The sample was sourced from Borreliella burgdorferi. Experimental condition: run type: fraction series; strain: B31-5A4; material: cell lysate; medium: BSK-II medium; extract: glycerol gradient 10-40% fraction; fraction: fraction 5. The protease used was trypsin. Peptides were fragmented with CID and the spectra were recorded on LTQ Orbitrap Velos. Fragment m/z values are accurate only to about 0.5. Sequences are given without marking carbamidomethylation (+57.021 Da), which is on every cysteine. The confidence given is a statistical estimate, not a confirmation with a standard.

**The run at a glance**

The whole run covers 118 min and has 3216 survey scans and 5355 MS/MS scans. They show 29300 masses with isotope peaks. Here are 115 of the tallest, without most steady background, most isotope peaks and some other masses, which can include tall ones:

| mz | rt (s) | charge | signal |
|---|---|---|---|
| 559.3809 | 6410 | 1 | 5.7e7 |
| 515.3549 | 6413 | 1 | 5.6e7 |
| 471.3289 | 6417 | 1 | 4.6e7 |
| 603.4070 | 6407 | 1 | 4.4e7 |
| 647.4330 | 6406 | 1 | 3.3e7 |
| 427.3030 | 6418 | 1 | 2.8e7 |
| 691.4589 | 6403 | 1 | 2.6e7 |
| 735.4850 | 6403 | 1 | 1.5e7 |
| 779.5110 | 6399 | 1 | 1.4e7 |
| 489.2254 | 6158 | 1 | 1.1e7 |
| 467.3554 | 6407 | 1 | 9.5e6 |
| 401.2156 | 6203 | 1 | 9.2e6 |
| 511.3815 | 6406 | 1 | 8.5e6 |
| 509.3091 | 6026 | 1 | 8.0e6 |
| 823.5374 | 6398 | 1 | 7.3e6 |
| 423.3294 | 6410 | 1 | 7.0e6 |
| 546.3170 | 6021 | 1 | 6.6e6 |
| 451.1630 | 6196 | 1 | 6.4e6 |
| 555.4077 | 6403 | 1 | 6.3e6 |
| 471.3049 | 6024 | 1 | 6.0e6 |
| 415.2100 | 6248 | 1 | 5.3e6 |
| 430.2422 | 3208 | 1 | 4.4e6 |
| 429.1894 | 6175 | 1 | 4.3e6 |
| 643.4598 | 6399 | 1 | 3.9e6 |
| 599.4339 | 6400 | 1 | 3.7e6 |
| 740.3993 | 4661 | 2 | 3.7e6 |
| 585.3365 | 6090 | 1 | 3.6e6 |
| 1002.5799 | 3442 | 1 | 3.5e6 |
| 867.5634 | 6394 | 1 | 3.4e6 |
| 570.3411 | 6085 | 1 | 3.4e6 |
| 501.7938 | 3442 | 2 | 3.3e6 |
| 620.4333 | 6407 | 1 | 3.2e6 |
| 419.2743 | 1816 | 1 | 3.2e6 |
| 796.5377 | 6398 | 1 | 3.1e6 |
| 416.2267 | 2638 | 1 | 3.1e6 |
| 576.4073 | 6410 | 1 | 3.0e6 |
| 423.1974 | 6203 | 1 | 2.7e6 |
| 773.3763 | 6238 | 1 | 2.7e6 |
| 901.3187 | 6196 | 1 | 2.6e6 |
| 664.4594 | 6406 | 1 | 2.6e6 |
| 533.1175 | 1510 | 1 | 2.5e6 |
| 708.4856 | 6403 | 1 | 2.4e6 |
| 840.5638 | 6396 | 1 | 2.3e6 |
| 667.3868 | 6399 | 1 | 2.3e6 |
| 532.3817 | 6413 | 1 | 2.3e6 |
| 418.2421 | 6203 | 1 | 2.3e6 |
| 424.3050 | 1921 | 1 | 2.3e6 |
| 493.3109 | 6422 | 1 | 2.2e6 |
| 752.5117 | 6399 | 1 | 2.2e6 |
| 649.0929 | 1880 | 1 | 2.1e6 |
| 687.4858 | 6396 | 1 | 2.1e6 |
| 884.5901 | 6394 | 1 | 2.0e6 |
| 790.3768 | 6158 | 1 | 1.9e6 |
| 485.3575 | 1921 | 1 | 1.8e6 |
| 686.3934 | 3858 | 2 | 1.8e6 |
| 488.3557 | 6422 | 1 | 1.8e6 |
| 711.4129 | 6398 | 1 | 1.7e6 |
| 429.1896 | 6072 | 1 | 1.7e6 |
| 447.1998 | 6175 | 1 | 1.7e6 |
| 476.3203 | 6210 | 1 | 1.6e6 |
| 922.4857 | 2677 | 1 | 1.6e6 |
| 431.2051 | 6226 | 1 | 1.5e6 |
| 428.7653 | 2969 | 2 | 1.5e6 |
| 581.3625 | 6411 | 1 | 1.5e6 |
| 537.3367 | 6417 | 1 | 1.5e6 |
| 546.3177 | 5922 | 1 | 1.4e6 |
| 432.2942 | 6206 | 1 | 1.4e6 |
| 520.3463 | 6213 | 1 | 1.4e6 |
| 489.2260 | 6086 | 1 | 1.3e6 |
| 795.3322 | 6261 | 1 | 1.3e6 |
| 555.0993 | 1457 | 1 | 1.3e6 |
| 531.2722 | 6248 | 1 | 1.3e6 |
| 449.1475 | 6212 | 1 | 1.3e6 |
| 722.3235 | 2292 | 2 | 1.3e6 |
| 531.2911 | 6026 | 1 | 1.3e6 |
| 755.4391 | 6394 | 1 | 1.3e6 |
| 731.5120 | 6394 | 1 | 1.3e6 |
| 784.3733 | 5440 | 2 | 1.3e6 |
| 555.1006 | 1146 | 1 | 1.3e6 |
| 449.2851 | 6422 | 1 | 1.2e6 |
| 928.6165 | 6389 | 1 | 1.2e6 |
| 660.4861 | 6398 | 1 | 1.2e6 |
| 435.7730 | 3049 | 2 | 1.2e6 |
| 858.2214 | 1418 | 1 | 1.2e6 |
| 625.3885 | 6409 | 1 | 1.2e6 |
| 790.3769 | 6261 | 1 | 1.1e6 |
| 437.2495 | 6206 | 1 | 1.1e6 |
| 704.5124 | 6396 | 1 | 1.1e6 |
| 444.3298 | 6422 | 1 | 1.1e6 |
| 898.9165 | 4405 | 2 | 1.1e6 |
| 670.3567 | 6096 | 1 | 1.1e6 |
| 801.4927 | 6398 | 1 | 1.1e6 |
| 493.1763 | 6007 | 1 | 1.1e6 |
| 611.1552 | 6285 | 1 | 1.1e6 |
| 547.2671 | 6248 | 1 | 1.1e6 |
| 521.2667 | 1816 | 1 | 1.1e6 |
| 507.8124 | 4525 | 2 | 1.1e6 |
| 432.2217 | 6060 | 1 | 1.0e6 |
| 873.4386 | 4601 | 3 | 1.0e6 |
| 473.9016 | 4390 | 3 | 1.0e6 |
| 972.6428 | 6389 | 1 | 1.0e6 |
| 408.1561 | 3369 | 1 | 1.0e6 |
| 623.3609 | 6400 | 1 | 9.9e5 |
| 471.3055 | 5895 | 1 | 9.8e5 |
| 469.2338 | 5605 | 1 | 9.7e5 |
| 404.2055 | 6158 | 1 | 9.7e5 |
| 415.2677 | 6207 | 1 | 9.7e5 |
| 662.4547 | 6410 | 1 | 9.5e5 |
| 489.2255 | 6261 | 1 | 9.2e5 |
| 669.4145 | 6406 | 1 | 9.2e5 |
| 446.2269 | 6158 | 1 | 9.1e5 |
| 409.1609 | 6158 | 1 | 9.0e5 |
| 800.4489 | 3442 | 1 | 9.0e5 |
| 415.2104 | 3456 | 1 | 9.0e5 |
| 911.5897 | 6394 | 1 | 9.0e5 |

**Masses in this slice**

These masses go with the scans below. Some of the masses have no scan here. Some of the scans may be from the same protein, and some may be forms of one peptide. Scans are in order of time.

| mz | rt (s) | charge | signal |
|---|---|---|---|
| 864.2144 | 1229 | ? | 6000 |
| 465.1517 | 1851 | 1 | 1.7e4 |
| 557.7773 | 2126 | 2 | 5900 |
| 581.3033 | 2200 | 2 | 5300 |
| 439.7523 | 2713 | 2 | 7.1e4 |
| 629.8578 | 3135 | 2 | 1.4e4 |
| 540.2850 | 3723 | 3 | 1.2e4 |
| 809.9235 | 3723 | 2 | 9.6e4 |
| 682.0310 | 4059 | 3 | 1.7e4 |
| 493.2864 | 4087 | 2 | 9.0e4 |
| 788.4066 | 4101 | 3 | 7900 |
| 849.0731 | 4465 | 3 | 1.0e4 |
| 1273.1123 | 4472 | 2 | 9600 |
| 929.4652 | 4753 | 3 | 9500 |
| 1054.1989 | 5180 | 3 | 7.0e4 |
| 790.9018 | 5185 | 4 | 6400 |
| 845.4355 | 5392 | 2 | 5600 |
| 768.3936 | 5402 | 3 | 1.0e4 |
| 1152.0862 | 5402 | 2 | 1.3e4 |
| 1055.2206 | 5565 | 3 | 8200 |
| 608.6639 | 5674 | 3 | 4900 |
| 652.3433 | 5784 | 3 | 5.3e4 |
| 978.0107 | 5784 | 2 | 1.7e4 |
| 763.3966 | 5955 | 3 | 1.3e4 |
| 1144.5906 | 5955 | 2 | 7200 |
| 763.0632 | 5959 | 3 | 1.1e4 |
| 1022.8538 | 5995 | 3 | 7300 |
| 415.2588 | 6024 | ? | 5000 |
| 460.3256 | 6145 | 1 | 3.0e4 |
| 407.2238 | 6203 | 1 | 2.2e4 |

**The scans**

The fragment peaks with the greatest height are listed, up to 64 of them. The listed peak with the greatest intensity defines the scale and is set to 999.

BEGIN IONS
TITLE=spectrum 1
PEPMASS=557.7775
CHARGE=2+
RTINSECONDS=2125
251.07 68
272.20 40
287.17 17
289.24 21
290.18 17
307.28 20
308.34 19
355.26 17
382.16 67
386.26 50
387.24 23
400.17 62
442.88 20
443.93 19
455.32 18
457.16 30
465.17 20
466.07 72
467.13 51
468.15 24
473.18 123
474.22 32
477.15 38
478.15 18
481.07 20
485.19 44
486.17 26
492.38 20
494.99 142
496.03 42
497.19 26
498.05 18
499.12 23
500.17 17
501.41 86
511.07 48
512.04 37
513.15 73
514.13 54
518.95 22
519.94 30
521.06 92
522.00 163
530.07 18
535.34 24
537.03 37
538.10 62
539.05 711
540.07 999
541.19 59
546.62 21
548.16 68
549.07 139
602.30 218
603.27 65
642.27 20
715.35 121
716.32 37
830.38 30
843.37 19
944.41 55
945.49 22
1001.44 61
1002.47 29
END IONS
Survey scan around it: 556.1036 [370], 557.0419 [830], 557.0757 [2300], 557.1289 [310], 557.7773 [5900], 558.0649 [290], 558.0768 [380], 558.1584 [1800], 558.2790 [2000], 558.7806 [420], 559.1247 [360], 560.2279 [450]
Fragment matches:
m/z 272.20: y2
m/z 386.26: y3
m/z 473.18: y4
m/z 602.30: y5
m/z 715.35: y6
m/z 830.38: y7
m/z 944.41: y9
m/z 1001.44: y10
m/z 501.41: y10^2+
m/z 400.17: b5
m/z 513.15: b6
m/z 642.27: b7
m/z 843.37: b9
m/z 382.16: b5-H2O
m/z 549.07: parent-H2O^2+
m/z 474.22: y4 isotope
m/z 603.27: y5 isotope
m/z 716.32: y6 isotope
m/z 945.49: y9 isotope
m/z 1002.47: y10 isotope
Interpretation: IGGGDIESNPR - firm, 99%
Protein: Probable transcriptional regulatory protein BB_0025 (BB_0025, O51056)

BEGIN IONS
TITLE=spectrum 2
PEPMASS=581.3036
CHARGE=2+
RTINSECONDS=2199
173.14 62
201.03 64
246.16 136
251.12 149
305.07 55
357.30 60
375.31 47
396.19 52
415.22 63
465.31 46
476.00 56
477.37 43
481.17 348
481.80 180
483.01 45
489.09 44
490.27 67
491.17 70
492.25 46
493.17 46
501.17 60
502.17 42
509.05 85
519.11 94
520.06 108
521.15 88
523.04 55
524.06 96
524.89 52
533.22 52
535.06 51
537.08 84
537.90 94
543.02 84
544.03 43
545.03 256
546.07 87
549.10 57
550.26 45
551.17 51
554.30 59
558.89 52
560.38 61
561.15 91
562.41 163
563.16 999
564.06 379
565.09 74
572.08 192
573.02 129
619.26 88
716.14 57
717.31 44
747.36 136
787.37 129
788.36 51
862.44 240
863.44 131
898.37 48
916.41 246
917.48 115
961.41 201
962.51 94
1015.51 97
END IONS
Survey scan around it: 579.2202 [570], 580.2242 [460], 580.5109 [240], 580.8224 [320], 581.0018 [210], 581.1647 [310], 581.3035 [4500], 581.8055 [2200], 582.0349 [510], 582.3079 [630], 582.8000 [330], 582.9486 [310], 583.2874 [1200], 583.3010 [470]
Fragment matches:
m/z 246.16: y2
m/z 375.31: y3
m/z 490.27: y4
m/z 619.26: y5
m/z 747.36: y6
m/z 862.44: y7
m/z 961.41: y8
m/z 481.17: y8^2+
m/z 537.90: y9^2+
m/z 201.03: b2
m/z 415.22: b4
m/z 787.37: b7
m/z 916.41: b8
m/z 1015.51: b9
m/z 357.30: y3-H2O
m/z 898.37: b8-H2O
m/z 173.14: a2
m/z 788.36: b7 isotope
m/z 863.44: y7 isotope
m/z 917.48: b8 isotope
m/z 962.51: y8 isotope
Interpretation: SLVDKEDEVK - firm, 99%
Protein: RNA-binding protein KhpA (khpA, O51639)

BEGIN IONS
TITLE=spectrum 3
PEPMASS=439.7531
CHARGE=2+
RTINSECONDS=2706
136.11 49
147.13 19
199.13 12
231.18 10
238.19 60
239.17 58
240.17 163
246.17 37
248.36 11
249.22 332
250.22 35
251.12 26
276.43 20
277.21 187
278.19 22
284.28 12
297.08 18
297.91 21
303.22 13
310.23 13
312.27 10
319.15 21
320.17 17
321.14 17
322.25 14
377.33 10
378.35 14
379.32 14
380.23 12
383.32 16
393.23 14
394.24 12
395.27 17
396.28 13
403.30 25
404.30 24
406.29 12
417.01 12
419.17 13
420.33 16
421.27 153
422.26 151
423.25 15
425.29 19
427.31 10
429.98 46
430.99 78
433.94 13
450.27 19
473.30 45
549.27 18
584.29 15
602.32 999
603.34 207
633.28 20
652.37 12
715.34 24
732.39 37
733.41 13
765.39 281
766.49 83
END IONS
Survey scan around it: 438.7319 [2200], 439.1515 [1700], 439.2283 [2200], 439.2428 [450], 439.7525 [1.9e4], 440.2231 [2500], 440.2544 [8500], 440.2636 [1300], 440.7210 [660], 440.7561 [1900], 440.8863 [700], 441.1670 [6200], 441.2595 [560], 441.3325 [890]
Fragment matches:
m/z 246.17: y2
m/z 473.30: y4
m/z 602.32: y5
m/z 765.39: y6
m/z 277.21: b2
m/z 732.39: b6
m/z 715.34: b6-NH3
m/z 249.22: a2
m/z 136.11: imm. Y
m/z 603.34: y5 isotope
m/z 733.41: b6 isotope
m/z 766.49: y6 isotope
Interpretation: IYENIVK - fair, 75% / another sequence or form - speculative, 25%
Protein: DNA-directed RNA polymerase subunit beta (rpoB, Q59191), if the peptide is right

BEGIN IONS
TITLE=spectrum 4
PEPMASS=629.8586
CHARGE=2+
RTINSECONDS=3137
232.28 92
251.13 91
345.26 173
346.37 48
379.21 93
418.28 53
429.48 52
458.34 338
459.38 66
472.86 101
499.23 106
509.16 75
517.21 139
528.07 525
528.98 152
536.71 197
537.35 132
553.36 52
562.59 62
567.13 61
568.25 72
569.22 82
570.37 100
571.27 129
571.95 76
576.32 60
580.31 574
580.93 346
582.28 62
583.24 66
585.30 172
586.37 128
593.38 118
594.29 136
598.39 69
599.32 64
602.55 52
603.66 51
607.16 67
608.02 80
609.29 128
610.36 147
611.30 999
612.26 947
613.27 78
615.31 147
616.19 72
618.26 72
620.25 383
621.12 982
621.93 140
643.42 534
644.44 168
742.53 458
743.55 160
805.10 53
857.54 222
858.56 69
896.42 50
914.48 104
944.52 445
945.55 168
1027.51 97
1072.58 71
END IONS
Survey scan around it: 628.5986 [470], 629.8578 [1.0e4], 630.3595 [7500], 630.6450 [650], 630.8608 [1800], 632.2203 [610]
Fragment matches:
m/z 232.28: y2
m/z 345.26: y3
m/z 458.34: y4
m/z 586.37: y5
m/z 643.42: y6
m/z 742.53: y7
m/z 857.54: y8
m/z 429.48: y8^2+
m/z 944.52: y9
m/z 472.86: y9^2+
m/z 1072.58: y10
m/z 580.31: y11^2+
m/z 517.21: b5
m/z 914.48: b9
m/z 1027.51: b10
m/z 499.23: b5-H2O
m/z 598.39: b6-H2O
m/z 896.42: b9-H2O
m/z 621.12: parent-H2O^2+
m/z 459.38: y4 isotope
m/z 644.44: y6 isotope
m/z 743.55: y7 isotope
m/z 858.56: y8 isotope
m/z 945.55: y9 isotope
Interpretation: VSQSDVGKIIGR - firm, 99%
Protein: RNA-binding protein KhpA (khpA, O51639)

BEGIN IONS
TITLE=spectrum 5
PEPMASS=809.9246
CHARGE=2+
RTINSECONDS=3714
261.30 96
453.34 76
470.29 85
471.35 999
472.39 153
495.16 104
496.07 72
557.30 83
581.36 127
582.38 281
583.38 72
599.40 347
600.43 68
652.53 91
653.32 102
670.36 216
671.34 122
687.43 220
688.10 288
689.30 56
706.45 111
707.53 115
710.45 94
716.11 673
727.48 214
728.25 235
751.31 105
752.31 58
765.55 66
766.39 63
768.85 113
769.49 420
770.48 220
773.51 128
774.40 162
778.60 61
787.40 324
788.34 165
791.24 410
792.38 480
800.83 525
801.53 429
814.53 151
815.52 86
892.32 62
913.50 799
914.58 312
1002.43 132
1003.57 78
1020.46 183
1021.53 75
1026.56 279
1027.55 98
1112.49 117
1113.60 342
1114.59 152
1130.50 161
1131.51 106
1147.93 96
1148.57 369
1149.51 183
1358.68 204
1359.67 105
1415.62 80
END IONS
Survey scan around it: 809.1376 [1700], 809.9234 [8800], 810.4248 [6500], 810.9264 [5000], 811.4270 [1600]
Fragment matches:
m/z 261.30: y3
m/z 471.35: y5
m/z 599.40: y6
m/z 727.48: y7
m/z 814.53: y8
m/z 913.50: y9
m/z 1026.56: y10
m/z 1113.60: y11
m/z 557.30: y11^2+
m/z 687.43: y13^2+
m/z 716.11: y14^2+
m/z 706.45: b7
m/z 892.32: b9
m/z 1020.46: b10
m/z 1148.57: b11
m/z 1358.68: b13
m/z 1415.62: b14
m/z 453.34: y5-H2O
m/z 581.36: y6-H2O
m/z 582.38: y6-NH3
m/z 710.45: y7-NH3
m/z 787.40: b8-H2O
m/z 1002.43: b10-H2O
m/z 1130.50: b11-H2O
m/z 800.83: parent-H2O^2+
m/z 472.39: y5 isotope
m/z 583.38: y6-NH3 isotope
m/z 600.43: y6 isotope
m/z 788.34: b8-H2O isotope
m/z 815.52: y8 isotope
m/z 914.58: y9 isotope
m/z 1021.53: b10 isotope
m/z 1027.55: y10 isotope
m/z 1114.59: y11 isotope
m/z 1149.51: b11 isotope
m/z 1359.67: b13 isotope
Interpretation: STGPYSLVSQQPLGGK - firm, 99%
Protein: DNA-directed RNA polymerase subunit beta (rpoB, Q59191)

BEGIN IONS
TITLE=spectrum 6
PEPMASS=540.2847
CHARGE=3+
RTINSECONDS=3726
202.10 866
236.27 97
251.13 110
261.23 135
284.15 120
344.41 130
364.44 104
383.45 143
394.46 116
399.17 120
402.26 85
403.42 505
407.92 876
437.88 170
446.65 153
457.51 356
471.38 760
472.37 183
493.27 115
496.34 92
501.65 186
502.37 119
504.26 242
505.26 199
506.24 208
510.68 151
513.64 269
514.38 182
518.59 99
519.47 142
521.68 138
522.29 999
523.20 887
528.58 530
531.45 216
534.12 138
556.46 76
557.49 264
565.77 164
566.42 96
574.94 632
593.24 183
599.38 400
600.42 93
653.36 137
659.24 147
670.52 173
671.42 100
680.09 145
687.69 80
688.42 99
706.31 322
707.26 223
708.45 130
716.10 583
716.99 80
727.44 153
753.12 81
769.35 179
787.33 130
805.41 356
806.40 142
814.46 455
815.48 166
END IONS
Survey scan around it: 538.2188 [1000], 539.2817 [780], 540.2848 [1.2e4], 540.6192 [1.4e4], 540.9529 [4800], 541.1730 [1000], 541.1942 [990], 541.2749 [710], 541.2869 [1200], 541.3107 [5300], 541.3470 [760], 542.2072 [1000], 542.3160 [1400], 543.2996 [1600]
The same neutral mass as scan 5, in a different charge state and at about the same time. Shared peaks include that scan's b7, y3, y5, y6, y7, y8, y11^2+ and y14^2+.
Fragment matches:
m/z 261.23: y3
m/z 471.38: y5
m/z 599.38: y6
m/z 727.44: y7
m/z 814.46: y8
m/z 407.92: y8^2+
m/z 457.51: y9^2+
m/z 557.49: y11^2+
m/z 716.10: y14^2+
m/z 506.24: b5
m/z 593.24: b6
m/z 706.31: b7
m/z 805.41: b8
m/z 403.42: b8^2+
m/z 446.65: b9^2+
m/z 510.68: b10^2+
m/z 574.94: b11^2+
m/z 680.09: b13^2+
m/z 472.37: y5 isotope
m/z 600.42: y6 isotope
m/z 806.40: b8 isotope
m/z 815.48: y8 isotope
Interpretation: STGPYSLVSQQPLGGK - firm, 99%
Protein: DNA-directed RNA polymerase subunit beta (rpoB, Q59191)

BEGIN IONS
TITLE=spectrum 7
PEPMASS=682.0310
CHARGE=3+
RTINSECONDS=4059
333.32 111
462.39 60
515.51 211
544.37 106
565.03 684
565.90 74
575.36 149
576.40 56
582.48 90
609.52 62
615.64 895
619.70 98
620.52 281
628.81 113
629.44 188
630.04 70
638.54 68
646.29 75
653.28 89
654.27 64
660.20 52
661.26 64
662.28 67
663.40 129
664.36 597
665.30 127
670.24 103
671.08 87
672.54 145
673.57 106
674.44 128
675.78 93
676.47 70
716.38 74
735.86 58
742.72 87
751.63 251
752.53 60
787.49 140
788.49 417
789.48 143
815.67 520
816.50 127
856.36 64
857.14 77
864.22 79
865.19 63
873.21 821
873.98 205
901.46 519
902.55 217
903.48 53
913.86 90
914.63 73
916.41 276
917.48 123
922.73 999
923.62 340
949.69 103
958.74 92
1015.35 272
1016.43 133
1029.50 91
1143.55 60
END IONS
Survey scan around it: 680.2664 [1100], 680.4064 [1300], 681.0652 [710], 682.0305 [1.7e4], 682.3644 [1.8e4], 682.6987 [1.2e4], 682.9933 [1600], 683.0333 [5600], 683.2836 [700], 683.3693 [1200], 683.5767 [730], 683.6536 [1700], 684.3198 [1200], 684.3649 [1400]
Against scan 2, the neutral mass is about 882.48 Da heavier. Recurring here: that scan's b7, b8 and b9. Moved by the same mass, divided by the ion's charge: scan 2's y8^2+ to 922.73 (y16^2+ here).
Fragment matches:
m/z 333.32: y3
m/z 462.39: y4
m/z 575.36: y5
m/z 674.44: y6
m/z 788.49: y7
m/z 901.46: y8
m/z 1029.50: y9
m/z 515.51: y9^2+
m/z 565.03: y10^2+
m/z 751.63: y13^2+
m/z 815.67: y14^2+
m/z 544.37: y14^3+
m/z 873.21: y15^2+
m/z 582.48: y15^3+
m/z 922.73: y16^2+
m/z 615.64: y16^3+
m/z 653.28: y17^3+
m/z 672.54: b6
m/z 787.49: b7
m/z 916.41: b8
m/z 1015.35: b9
m/z 1143.55: b10
m/z 628.81: b11^2+
m/z 949.69: b17^2+
m/z 576.40: y5 isotope
m/z 789.48: y7 isotope
m/z 902.55: y8 isotope
m/z 917.48: b8 isotope
m/z 1016.43: b9 isotope
Interpretation: SLVDKEDEVKLNVIEGEK - firm, 99%
Protein: RNA-binding protein KhpA (khpA, O51639)

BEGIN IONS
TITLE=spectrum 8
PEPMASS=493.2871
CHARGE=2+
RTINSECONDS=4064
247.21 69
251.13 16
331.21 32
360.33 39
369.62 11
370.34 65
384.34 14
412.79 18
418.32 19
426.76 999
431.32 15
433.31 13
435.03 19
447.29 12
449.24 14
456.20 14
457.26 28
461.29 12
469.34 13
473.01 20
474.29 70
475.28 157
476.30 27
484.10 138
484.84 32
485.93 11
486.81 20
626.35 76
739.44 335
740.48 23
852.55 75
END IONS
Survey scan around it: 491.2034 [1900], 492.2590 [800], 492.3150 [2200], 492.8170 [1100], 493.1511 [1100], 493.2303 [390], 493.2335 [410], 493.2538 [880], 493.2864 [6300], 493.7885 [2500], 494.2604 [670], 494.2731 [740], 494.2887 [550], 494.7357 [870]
Fragment matches:
m/z 247.21: y2
m/z 360.33: y3
m/z 626.35: b5
m/z 739.44: b6
m/z 370.34: b6^2+
m/z 852.55: b7
m/z 426.76: b7^2+
m/z 484.10: parent-H2O^2+
m/z 740.48: b6 isotope
Interpretation: RVQLEILD - good, 95%
Protein: RNA-binding protein KhpA (khpA, O51639)

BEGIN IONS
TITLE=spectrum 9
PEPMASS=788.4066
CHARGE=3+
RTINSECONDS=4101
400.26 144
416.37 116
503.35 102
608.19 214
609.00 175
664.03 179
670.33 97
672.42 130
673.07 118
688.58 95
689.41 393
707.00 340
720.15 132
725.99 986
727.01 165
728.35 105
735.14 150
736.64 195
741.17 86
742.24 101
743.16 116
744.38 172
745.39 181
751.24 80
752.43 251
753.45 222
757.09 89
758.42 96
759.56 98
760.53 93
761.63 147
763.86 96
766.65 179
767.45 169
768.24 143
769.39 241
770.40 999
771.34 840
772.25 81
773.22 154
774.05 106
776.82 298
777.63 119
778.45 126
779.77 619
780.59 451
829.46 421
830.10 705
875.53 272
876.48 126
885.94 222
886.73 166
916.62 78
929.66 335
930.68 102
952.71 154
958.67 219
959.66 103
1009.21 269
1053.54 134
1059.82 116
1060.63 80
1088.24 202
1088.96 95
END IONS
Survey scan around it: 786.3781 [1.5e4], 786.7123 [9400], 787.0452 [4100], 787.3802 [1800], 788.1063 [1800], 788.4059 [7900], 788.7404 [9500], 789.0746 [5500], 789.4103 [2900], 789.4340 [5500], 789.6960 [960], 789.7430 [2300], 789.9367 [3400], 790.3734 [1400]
Compared with scan 5, this peptide measures about 744.36 Da heavier. Shifted by that mass, divided by the ion's charge: scan 5's y11^2+ to 929.66 (y18^2+ here), y13^2+ to 1059.82 (y20^2+ here), y14^2+ to 1088.24 (y21^2+ here).
Fragment matches:
m/z 672.42: y13^2+
m/z 779.77: y15^2+
m/z 829.46: y16^2+
m/z 885.94: y17^2+
m/z 929.66: y18^2+
m/z 1059.82: y20^2+
m/z 707.00: y20^3+
m/z 1088.24: y21^2+
m/z 725.99: y21^3+
m/z 745.39: y7-H2O
Interpretation: STGPYSLVSQQPLGGKAQFGGQR - firm, 98%
Protein: DNA-directed RNA polymerase subunit beta (rpoB, Q59191)

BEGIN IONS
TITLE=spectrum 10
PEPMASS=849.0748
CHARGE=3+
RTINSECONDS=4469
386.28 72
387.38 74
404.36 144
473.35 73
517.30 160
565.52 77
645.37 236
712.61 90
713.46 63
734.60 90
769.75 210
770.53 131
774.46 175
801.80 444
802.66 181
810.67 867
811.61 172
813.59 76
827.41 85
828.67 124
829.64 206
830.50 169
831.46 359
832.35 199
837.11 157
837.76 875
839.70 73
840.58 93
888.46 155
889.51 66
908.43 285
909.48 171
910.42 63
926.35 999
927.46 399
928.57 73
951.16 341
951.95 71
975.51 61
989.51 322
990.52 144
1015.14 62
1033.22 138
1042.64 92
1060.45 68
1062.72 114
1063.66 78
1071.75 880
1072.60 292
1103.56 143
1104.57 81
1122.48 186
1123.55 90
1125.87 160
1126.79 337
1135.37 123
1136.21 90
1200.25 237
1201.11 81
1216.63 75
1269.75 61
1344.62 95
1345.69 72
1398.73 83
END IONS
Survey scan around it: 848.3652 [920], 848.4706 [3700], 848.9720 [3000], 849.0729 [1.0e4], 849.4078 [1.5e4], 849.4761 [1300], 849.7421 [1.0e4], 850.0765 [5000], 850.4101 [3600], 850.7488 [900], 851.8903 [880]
Fragment matches:
m/z 404.36: y3
m/z 517.30: y4
m/z 645.37: y5
m/z 774.46: y6
m/z 888.46: y7
m/z 989.51: y8
m/z 1060.45: y9
m/z 712.61: y12^2+
m/z 810.67: y14^2+
m/z 827.41: b7
m/z 926.35: b8
m/z 1122.48: b10
m/z 1269.75: b11
m/z 1398.73: b12
m/z 829.64: b15^2+
m/z 951.16: b17^2+
m/z 1015.14: b18^2+
m/z 1071.75: b19^2+
m/z 1200.25: b21^2+
m/z 386.28: y3-H2O
m/z 1033.22: y18-H2O^2+
m/z 1062.72: b19-H2O^2+
m/z 1126.79: b20-H2O^2+
m/z 1135.37: y20^2+ or b20^2+
m/z 889.51: y7 isotope
m/z 927.46: b8 isotope
m/z 990.52: y8 isotope
m/z 1123.55: b10 isotope
Interpretation: YLGESYNVPVFESATNEQIQEK - firm, 99%
Protein: DNA-directed RNA polymerase subunit beta (rpoB, Q59191)

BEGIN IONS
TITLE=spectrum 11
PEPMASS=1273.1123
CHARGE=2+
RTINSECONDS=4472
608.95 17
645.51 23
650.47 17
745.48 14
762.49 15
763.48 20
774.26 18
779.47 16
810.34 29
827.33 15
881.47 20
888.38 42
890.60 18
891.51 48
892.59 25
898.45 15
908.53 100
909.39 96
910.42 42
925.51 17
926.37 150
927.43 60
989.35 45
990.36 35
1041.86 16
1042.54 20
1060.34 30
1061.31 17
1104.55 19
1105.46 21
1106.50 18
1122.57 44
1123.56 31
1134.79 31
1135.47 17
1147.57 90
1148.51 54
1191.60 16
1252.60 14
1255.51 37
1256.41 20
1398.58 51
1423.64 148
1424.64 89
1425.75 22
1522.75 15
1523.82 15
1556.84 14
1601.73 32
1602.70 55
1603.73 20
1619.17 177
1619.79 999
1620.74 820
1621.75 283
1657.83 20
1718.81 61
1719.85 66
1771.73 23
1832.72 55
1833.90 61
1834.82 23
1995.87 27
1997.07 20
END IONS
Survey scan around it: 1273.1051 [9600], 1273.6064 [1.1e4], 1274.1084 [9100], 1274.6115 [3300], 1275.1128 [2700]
Same neutral mass as scan 10, at another charge and at about the same time. Shared peaks include scan 10's b7, b8, b10, b12, y5, y7, y8 and y9.
Fragment matches:
m/z 645.51: y5
m/z 888.38: y7
m/z 989.35: y8
m/z 1060.34: y9
m/z 1147.57: y10
m/z 1423.64: y12
m/z 1619.79: y14
m/z 1718.81: y15
m/z 1832.72: y16
m/z 1995.87: y17
m/z 827.33: b7
m/z 926.37: b8
m/z 1122.57: b10
m/z 1398.58: b12
m/z 1771.73: b16
m/z 1601.73: y14-H2O
m/z 1602.70: y14-NH3
m/z 1105.46: b10-NH3
m/z 927.43: b8 isotope
m/z 990.36: y8 isotope
m/z 1061.31: y9 isotope
m/z 1106.50: b10-NH3 isotope
m/z 1123.56: b10 isotope
m/z 1148.51: y10 isotope
m/z 1424.64: y12 isotope
m/z 1603.73: y14-NH3 isotope
m/z 1620.74: y14 isotope
m/z 1719.85: y15 isotope
m/z 1833.90: y16 isotope
Interpretation: YLGESYNVPVFESATNEQIQEK - firm, 99%
Protein: DNA-directed RNA polymerase subunit beta (rpoB, Q59191)

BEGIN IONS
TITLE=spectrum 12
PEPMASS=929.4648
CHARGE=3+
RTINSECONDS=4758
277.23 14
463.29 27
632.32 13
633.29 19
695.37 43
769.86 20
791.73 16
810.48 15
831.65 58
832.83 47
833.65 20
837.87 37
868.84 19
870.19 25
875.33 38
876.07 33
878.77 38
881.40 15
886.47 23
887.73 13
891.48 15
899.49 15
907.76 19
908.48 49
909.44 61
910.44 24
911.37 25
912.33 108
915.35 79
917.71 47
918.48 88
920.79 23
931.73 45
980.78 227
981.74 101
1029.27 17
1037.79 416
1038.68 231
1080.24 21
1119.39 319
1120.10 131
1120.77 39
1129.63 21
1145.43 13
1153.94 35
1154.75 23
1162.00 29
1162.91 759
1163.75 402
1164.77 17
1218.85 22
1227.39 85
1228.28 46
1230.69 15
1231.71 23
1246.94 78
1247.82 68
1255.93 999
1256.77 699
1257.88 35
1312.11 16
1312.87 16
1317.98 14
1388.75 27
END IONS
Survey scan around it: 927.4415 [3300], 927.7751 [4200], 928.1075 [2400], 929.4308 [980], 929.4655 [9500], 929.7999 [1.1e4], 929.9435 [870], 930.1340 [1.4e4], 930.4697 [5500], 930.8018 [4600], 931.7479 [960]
Fragment matches:
m/z 1129.63: y9
m/z 1388.75: y12
m/z 980.78: y17^2+
m/z 1037.79: y18^2+
m/z 1119.39: y19^2+
m/z 1162.91: y20^2+
m/z 1227.39: y21^2+
m/z 1255.93: y22^2+
m/z 875.33: y23^3+
m/z 463.29: b4
m/z 908.48: b8-H2O
m/z 909.44: b8-NH3
m/z 910.44: b8-NH3 isotope
Interpretation: YLGESYNVPVFESATNEQIQEKLK - firm, 99%
Protein: DNA-directed RNA polymerase subunit beta (rpoB, Q59191)

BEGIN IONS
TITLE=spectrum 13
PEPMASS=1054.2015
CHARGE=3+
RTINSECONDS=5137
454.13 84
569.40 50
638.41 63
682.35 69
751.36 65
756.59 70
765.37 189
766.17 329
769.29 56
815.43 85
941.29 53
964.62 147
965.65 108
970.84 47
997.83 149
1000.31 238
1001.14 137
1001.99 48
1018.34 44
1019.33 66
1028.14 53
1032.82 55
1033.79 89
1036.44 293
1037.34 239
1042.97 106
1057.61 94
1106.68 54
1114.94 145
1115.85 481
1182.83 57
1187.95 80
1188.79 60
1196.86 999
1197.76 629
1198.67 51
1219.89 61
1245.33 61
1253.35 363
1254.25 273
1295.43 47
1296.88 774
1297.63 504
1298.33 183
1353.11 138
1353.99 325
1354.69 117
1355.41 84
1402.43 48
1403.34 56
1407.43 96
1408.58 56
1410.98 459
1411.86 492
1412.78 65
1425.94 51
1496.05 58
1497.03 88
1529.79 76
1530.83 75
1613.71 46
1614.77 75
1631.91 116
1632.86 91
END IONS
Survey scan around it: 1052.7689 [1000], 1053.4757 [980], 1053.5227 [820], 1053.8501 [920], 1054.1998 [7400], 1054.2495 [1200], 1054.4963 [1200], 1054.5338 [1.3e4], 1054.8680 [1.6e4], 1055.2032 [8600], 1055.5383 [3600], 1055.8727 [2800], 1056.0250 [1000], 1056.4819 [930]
Fragment matches:
m/z 1529.79: y13
m/z 765.37: y13^2+
m/z 964.62: y17^2+
m/z 1000.31: y18^2+
m/z 1057.61: y19^2+
m/z 1114.94: y20^2+
m/z 1196.86: y21^2+
m/z 1253.35: y22^2+
m/z 1296.88: y23^2+
m/z 1353.11: y24^2+
m/z 1410.98: y25^2+
m/z 1496.05: y27^2+
m/z 997.83: y27^3+
m/z 569.40: b6
m/z 769.29: b8
m/z 1631.91: b16
m/z 1036.44: b20^2+
m/z 1407.43: b26^2+
m/z 638.41: b7-H2O
m/z 751.36: b8-H2O
m/z 1613.71: b16-H2O
m/z 1614.77: b16-NH3
m/z 815.43: y7-NH3 or y14^2+
m/z 1530.83: y13 isotope
m/z 1632.86: b16 isotope
Interpretation: GLGLDLSIYDDAGNQVPLTEKEEELINKS - good, 90%
Protein: DNA-directed RNA polymerase subunit beta (rpoB, Q59191)

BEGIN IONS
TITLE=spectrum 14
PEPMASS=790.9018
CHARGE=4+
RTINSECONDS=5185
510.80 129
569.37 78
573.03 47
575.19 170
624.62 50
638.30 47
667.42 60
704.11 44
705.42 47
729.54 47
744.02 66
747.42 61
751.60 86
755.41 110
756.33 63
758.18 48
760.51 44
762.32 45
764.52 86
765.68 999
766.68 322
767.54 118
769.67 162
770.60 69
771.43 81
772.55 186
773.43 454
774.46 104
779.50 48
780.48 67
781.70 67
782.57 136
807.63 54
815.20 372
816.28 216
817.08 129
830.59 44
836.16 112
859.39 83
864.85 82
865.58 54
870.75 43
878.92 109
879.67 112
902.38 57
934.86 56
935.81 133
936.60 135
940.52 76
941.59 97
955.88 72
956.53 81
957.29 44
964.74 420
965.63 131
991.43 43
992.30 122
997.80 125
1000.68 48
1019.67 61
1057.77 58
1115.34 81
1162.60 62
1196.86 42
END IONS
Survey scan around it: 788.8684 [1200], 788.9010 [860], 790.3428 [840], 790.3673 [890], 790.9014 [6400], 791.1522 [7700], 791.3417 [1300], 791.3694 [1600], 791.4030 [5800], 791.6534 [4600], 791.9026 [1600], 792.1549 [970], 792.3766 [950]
The same neutral mass as scan 13, in a different charge state. Recurring here: scan 13's b6, y13^2+, y17^2+, y19^2+, y20^2+, y21^2+ and y27^3+.
Fragment matches:
m/z 765.68: y13^2+
m/z 815.20: y14^2+
m/z 878.92: y15^2+
m/z 964.74: y17^2+
m/z 1057.77: y19^2+
m/z 1115.34: y20^2+
m/z 1196.86: y21^2+
m/z 997.80: y27^3+
m/z 569.37: b6
m/z 1162.60: b11
m/z 638.30: b7-H2O
m/z 864.85: b17^2+ or y23^3+
Interpretation: GLGLDLSIYDDAGNQVPLTEKEEELINKS - firm, 99%
Protein: DNA-directed RNA polymerase subunit beta (rpoB, Q59191)

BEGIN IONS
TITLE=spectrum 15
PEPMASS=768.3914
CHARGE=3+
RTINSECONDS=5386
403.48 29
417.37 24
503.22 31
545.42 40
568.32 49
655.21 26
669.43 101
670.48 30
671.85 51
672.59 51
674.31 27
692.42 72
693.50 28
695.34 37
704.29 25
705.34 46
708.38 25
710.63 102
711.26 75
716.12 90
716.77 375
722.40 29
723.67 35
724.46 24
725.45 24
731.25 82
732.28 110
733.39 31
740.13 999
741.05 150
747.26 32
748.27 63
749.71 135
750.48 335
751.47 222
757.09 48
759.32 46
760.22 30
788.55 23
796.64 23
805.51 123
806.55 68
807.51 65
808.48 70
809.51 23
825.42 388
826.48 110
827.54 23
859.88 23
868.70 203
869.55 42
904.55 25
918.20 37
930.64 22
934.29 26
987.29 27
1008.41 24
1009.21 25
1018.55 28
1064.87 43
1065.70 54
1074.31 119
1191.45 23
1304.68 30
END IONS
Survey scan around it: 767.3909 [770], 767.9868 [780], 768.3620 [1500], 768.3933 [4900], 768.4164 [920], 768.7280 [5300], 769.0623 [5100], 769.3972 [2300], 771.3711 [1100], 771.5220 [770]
Fragment matches:
m/z 417.37: y3
m/z 545.42: y4
m/z 692.42: y5
m/z 805.51: y6
m/z 1018.55: y8
m/z 740.13: y12^2+
m/z 796.64: y13^2+
m/z 868.70: y15^2+
m/z 918.20: y16^2+
m/z 1074.31: y19^2+
m/z 568.32: b6
m/z 749.71: b15^2+
m/z 808.48: b9-NH3
m/z 731.25: y12-H2O^2+ or y12-NH3^2+
m/z 825.42: b9 or y14^2+
m/z 693.50: y5 isotope
m/z 809.51: b9-NH3 isotope
Interpretation: GVPTNVSGIPESFNVLM(+15.99)QELR - firm, 99%
Protein: DNA-directed RNA polymerase subunit beta (rpoB, Q59191)

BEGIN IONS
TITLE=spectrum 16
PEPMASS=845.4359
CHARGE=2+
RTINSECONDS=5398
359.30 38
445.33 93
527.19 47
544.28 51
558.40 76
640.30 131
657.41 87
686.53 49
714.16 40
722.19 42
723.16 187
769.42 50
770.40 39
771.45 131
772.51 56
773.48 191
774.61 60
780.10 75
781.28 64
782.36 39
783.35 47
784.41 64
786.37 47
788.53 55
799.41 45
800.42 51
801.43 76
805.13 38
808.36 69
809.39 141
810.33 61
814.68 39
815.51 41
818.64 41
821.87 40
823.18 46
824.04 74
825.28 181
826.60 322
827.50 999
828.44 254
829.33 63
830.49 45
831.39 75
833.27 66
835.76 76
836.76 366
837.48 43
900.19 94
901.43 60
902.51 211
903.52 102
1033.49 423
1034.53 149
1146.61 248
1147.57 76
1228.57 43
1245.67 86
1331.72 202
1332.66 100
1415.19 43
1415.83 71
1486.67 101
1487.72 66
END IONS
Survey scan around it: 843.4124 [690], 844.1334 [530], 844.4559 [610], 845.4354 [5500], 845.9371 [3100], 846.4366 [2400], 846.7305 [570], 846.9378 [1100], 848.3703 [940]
Fragment matches:
m/z 445.33: y5
m/z 558.40: y6
m/z 686.53: y7
m/z 773.48: y8
m/z 902.51: y9
m/z 1033.49: y10
m/z 1146.61: y11
m/z 1331.72: y13
m/z 723.16: y14^2+
m/z 780.10: y15^2+
m/z 359.30: b3
m/z 544.28: b5
m/z 657.41: b6
m/z 788.53: b7
m/z 1245.67: b11
m/z 1415.83: b13
m/z 1486.67: b14
m/z 527.19: b5-NH3
m/z 640.30: b6-NH3
m/z 771.45: b7-NH3
m/z 1228.57: b11-NH3
m/z 836.76: parent-H2O^2+
m/z 772.51: b7-NH3 isotope
m/z 774.61: y8 isotope
m/z 903.52: y9 isotope
m/z 1034.53: y10 isotope
m/z 1147.57: y11 isotope
m/z 1332.66: y13 isotope
m/z 1487.72: b14 isotope
Interpretation: MNIGQLMESQLGLAGK - firm, 99%
Protein: DNA-directed RNA polymerase subunit beta (rpoB, Q59191)

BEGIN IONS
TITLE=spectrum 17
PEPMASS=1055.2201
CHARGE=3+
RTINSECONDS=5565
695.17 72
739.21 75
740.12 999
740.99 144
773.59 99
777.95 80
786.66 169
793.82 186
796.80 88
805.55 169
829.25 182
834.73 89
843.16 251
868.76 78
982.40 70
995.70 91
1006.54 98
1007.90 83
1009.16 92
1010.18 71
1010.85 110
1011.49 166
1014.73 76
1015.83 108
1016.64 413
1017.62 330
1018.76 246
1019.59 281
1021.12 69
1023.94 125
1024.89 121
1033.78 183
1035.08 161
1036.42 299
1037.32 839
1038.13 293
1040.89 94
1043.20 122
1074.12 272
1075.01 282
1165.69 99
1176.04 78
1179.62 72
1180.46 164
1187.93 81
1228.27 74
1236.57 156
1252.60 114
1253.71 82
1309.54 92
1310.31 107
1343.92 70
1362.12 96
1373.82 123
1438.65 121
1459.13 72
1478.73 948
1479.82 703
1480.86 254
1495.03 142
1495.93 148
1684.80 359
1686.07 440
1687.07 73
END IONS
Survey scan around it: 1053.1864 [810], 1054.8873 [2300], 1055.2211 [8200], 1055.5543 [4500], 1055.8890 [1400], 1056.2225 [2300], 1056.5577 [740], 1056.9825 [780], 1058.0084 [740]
Fragment matches:
m/z 805.55: y6
m/z 1165.69: y9
m/z 1252.60: y10
m/z 1478.73: y12
m/z 740.12: y12^2+
m/z 868.76: y15^2+
m/z 1074.12: y19^2+
m/z 1016.64: b9
m/z 786.66: b15^2+
m/z 1684.80: b16
m/z 843.16: b16^2+
m/z 1179.62: b22^2+
m/z 1236.57: b23^2+
m/z 1373.82: b25^2+
m/z 1438.65: b26^2+
m/z 1495.03: b27^2+
m/z 1017.62: b9 isotope
m/z 1253.71: y10 isotope
m/z 1479.82: y12 isotope
Interpretation: IYENIVKGVPTNVSGIPESFNVLM(+15.99)QELR as its M+1 isotope - fair, 80% / another sequence or form - speculative, 20%
Protein: DNA-directed RNA polymerase subunit beta (rpoB, Q59191), if the peptide is right

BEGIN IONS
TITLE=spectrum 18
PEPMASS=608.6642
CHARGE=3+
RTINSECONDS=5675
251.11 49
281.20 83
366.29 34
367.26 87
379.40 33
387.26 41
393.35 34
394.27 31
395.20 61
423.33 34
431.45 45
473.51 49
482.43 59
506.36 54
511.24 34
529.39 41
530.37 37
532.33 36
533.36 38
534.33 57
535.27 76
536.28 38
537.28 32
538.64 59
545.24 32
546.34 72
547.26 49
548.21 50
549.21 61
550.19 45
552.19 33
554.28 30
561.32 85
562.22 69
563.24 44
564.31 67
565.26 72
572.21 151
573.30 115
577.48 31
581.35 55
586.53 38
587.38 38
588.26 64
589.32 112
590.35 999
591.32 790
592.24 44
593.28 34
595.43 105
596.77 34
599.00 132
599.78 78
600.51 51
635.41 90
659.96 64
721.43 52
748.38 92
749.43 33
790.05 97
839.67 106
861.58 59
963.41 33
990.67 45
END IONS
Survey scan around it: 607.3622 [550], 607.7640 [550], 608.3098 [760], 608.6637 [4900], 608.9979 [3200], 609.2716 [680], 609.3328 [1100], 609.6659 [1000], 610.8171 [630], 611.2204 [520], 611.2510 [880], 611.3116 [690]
Fragment matches:
m/z 506.36: y4
m/z 635.41: y5
m/z 748.38: y6
m/z 861.58: y7
m/z 431.45: y7^2+
m/z 990.67: y8
m/z 721.43: b6
m/z 963.41: b8
m/z 595.43: b10^2+
m/z 790.05: b13^2+
m/z 839.67: b14^2+ or y14-H2O^2+
m/z 749.43: y6 isotope
Interpretation: KEYGNEIELIEFIVK - firm, 99%
Protein: RNA-binding protein KhpA (khpA, O51639)

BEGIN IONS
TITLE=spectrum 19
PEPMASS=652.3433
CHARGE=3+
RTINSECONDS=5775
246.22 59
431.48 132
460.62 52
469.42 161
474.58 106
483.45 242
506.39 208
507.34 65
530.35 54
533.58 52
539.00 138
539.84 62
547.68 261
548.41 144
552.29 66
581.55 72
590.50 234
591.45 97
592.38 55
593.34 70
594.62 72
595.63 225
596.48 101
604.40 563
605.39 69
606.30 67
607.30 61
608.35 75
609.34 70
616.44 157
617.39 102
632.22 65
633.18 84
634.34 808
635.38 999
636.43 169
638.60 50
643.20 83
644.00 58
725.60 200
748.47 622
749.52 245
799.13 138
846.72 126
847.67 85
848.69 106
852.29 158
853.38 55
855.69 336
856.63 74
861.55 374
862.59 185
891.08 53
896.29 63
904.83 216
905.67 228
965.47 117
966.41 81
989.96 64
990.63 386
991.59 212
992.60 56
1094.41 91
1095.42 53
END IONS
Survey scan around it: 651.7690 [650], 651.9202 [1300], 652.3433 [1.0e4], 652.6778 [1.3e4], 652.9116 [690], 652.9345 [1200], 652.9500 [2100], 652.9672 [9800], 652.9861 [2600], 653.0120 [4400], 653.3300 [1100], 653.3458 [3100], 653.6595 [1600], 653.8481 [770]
Relative to scan 18, this peptide measures about 131.04 Da heavier. The peaks in common include scan 18's y4, y5, y6, y7, y7^2+ and y8. Shifted by that mass, divided by the ion's charge: scan 18's b6 to 852.29 (b7 here), b8 to 1094.41 (b9 here), b13^2+ to 855.69 (b14^2+ here).
Fragment matches:
m/z 246.22: y2
m/z 506.39: y4
m/z 635.38: y5
m/z 748.47: y6
m/z 861.55: y7
m/z 431.48: y7^2+
m/z 990.63: y8
m/z 848.69: y14^2+
m/z 552.29: b4
m/z 852.29: b7
m/z 965.47: b8
m/z 483.45: b8^2+
m/z 1094.41: b9
m/z 547.68: b9^2+
m/z 604.40: b10^2+
m/z 725.60: b12^2+
m/z 799.13: b13^2+
m/z 855.69: b14^2+
m/z 904.83: b15^2+
m/z 539.00: b9-H2O^2+
m/z 507.34: y4 isotope
m/z 636.43: y5 isotope
m/z 749.52: y6 isotope
m/z 853.38: b7 isotope
m/z 862.59: y7 isotope
m/z 966.41: b8 isotope
m/z 991.59: y8 isotope
m/z 1095.42: b9 isotope
Interpretation: MKEYGNEIELIEFIVK - firm, 99%
Protein: RNA-binding protein KhpA (khpA, O51639)

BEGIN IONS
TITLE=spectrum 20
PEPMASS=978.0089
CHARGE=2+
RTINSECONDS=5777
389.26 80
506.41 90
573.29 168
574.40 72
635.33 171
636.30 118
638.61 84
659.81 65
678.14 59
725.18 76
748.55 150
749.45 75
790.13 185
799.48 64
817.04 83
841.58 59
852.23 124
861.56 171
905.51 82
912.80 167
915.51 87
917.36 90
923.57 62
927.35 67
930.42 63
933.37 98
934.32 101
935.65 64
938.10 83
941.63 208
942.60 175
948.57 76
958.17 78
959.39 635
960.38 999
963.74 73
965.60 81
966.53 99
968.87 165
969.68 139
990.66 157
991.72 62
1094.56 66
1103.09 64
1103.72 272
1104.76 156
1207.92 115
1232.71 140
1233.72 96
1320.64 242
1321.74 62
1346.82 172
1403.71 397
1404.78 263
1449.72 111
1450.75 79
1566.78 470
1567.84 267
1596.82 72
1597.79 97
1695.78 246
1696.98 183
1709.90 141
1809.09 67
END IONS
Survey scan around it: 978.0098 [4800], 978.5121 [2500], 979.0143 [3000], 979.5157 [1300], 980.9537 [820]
The same neutral mass as scan 19, in a different charge state and at about the same time. Shared peaks include scan 19's b7, b8, b9, y4, y5, y6, y7 and y8.
Fragment matches:
m/z 506.41: y4
m/z 635.33: y5
m/z 748.55: y6
m/z 861.56: y7
m/z 990.66: y8
m/z 1103.72: y9
m/z 1232.71: y10
m/z 1346.82: y11
m/z 1403.71: y12
m/z 1566.78: y13
m/z 1695.78: y14
m/z 912.80: y15^2+
m/z 389.26: b3
m/z 852.23: b7
m/z 965.60: b8
m/z 1094.56: b9
m/z 1320.64: b11
m/z 1449.72: b12
m/z 1596.82: b13
m/z 1709.90: b14
m/z 1809.09: b15
m/z 948.57: b8-NH3
m/z 968.87: parent-H2O^2+
m/z 749.45: y6 isotope
m/z 991.72: y8 isotope
m/z 1104.76: y9 isotope
m/z 1233.72: y10 isotope
m/z 1321.74: b11 isotope
m/z 1404.78: y12 isotope
m/z 1450.75: b12 isotope
m/z 1567.84: y13 isotope
m/z 1696.98: y14 isotope
Interpretation: MKEYGNEIELIEFIVK - firm, 99%
Protein: RNA-binding protein KhpA (khpA, O51639)

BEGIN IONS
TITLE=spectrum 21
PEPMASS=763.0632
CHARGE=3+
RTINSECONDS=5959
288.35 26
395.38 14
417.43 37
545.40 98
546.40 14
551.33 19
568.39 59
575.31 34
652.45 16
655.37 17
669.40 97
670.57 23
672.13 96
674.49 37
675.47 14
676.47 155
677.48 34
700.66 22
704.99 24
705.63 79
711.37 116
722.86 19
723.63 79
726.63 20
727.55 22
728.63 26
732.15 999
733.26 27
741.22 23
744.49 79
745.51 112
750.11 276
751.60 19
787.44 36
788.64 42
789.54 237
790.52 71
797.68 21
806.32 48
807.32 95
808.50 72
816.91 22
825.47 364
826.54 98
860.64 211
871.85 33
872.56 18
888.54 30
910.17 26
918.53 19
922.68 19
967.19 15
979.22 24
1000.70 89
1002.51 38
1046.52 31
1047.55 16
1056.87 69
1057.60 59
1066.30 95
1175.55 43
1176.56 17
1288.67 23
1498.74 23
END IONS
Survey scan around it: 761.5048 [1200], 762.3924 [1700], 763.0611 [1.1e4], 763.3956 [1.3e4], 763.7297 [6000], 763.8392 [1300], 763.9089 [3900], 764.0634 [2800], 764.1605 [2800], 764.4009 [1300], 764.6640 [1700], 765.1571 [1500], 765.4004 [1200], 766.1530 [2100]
Relative to scan 15, this peptide measures about 15.98 Da lighter. Shared peaks include that scan's b6, b15^2+, y3 and y4. Moved by the same mass, divided by the ion's charge: scan 15's y5 to 676.47, y6 to 789.54, y8 to 1002.51, y12^2+ to 732.15, y13^2+ to 788.64.
Fragment matches:
m/z 288.35: y2
m/z 417.43: y3
m/z 545.40: y4
m/z 676.47: y5
m/z 789.54: y6
m/z 888.54: y7
m/z 1002.51: y8
m/z 575.31: y9^2+
m/z 732.15: y12^2+
m/z 788.64: y13^2+
m/z 816.91: y14^2+
m/z 860.64: y15^2+
m/z 910.17: y16^2+
m/z 1066.30: y19^2+
m/z 568.39: b6
m/z 825.47: b9
m/z 922.68: b10
m/z 700.66: b14^2+
m/z 1498.74: b15
m/z 750.11: b15^2+
m/z 1000.70: b19^2+
m/z 674.49: y11-H2O^2+
m/z 546.40: y4 isotope
m/z 677.48: y5 isotope
m/z 790.52: y6 isotope
m/z 826.54: b9 isotope
Interpretation: GVPTNVSGIPESFNVLMQELR - firm, 99%
Protein: DNA-directed RNA polymerase subunit beta (rpoB, Q59191)

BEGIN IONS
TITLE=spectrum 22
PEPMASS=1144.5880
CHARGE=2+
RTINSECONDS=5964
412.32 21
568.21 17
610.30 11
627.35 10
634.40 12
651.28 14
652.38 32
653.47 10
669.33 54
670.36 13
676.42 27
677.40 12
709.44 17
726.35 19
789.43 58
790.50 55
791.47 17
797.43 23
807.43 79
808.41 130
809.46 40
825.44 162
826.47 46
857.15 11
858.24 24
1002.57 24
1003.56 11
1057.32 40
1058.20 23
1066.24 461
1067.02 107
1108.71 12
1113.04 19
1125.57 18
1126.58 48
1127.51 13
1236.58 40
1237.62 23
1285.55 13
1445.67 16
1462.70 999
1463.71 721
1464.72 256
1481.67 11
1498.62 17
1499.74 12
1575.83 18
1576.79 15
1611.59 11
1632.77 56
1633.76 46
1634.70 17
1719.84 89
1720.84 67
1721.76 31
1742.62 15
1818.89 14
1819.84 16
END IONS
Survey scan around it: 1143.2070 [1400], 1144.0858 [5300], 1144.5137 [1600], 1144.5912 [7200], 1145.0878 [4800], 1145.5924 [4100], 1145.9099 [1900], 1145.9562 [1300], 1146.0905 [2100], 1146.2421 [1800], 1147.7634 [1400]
Fragment matches:
m/z 676.42: y5
m/z 789.43: y6
m/z 1002.57: y8
m/z 1236.58: y10
m/z 1462.70: y12
m/z 1632.77: y14
m/z 1719.84: y15
m/z 1066.24: y19^2+
m/z 825.44: b9
m/z 807.43: b9-H2O
m/z 808.41: b9-NH3
m/z 797.43: a9
m/z 677.40: y5 isotope
m/z 809.46: b9-NH3 isotope
m/z 826.47: b9 isotope
m/z 1003.56: y8 isotope
m/z 1237.62: y10 isotope
m/z 1463.71: y12 isotope
m/z 1633.76: y14 isotope
m/z 1720.84: y15 isotope
Interpretation: GVPTNVSGIPESFNVLMQELR as its M+1 isotope - firm, 98%
Protein: DNA-directed RNA polymerase subunit beta (rpoB, Q59191)

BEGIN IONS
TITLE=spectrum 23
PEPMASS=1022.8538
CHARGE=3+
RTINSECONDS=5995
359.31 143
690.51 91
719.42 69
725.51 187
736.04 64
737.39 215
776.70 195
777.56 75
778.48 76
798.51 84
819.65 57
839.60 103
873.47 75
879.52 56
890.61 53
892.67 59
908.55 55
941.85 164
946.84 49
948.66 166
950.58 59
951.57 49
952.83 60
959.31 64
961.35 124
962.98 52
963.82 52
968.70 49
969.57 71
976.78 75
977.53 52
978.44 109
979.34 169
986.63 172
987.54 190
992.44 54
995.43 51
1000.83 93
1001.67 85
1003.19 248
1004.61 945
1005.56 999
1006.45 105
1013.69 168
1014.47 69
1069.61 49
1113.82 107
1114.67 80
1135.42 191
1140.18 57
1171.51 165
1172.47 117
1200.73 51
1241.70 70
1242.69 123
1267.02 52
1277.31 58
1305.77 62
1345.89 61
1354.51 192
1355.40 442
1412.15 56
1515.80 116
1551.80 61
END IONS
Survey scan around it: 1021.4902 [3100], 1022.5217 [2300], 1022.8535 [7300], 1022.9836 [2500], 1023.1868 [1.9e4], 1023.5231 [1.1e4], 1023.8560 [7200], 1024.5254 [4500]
Fragment matches:
m/z 359.31: y3
m/z 725.51: y7
m/z 1551.80: y14
m/z 776.70: y14^2+
m/z 948.66: y18^2+
m/z 1004.61: y19^2+
m/z 1135.42: y21^2+
m/z 1200.73: y22^2+
m/z 798.51: b7
m/z 1242.69: b11
m/z 1515.80: b14
m/z 968.70: b18-H2O^2+
m/z 1345.89: b25-H2O^2+
m/z 1113.82: y10 or b20^2+
m/z 1171.51: b21^2+ or b10
Interpretation: ILPVEDMPYLADGTPLDICLN(+0.98)PLGVPSR - tentative, 60% / another sequence or form - tentative, 40%
Protein: DNA-directed RNA polymerase subunit beta (rpoB, Q59191), if the peptide is right

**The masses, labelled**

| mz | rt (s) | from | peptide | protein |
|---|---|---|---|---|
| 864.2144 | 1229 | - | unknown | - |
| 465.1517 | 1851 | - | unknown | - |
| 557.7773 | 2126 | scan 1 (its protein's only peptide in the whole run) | IGGGDIESNPR | BB_0025 (rests on one peptide) |
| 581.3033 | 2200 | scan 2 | SLVDKEDEVK | khpA |
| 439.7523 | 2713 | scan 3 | IYENIVK (uncertain) | rpoB, if the peptide is right |
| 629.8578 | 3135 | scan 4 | VSQSDVGKIIGR | khpA |
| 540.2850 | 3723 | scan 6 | STGPYSLVSQQPLGGK | rpoB |
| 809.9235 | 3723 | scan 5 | STGPYSLVSQQPLGGK | rpoB |
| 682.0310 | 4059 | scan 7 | SLVDKEDEVKLNVIEGEK | khpA |
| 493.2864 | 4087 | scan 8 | RVQLEILD | khpA |
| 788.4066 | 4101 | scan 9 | STGPYSLVSQQPLGGKAQFGGQR | rpoB |
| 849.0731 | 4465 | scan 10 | YLGESYNVPVFESATNEQIQEK | rpoB |
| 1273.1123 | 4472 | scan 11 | YLGESYNVPVFESATNEQIQEK | rpoB |
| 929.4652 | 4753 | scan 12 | YLGESYNVPVFESATNEQIQEKLK | rpoB |
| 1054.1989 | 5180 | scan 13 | GLGLDLSIYDDAGNQVPLTEKEEELINKS | rpoB |
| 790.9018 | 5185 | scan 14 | GLGLDLSIYDDAGNQVPLTEKEEELINKS | rpoB |
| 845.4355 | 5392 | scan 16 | MNIGQLMESQLGLAGK | rpoB |
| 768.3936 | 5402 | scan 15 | GVPTNVSGIPESFNVLM(+15.99)QELR | rpoB |
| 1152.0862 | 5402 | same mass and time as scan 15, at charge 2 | GVPTNVSGIPESFNVLM(+15.99)QELR | rpoB |
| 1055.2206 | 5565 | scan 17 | IYENIVKGVPTNVSGIPESFNVLM(+15.99)QELR as its M+1 isotope (uncertain) | rpoB, if the peptide is right |
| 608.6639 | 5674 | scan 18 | KEYGNEIELIEFIVK | khpA |
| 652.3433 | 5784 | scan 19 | MKEYGNEIELIEFIVK | khpA |
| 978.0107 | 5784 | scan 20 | MKEYGNEIELIEFIVK | khpA |
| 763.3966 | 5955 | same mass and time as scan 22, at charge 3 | GVPTNVSGIPESFNVLMQELR as its M+1 isotope | rpoB |
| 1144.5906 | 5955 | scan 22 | GVPTNVSGIPESFNVLMQELR as its M+1 isotope | rpoB |
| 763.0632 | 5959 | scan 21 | GVPTNVSGIPESFNVLMQELR | rpoB |
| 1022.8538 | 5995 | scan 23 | ILPVEDMPYLADGTPLDICLN(+0.98)PLGVPSR (uncertain) | rpoB, if the peptide is right |
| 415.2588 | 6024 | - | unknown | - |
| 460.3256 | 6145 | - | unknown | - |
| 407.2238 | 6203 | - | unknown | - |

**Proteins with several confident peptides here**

- Scans 2, 4, 7, 8, 18, 19 and 20: 6 peptides of RNA-binding protein KhpA (khpA, O51639). These scans cover residues 1-34, 42-53 and 75-82 of its 82 residues.
- Scans 5, 6, 9, 10, 11, 12, 13, 14, 15, 16, 21 and 22: 7 peptides of DNA-directed RNA polymerase subunit beta (rpoB, Q59191). These scans cover residues 956-995, 1042-1064 and 1106-1155 of its 1155 residues. Scans 3, 17 and 23 may belong here too.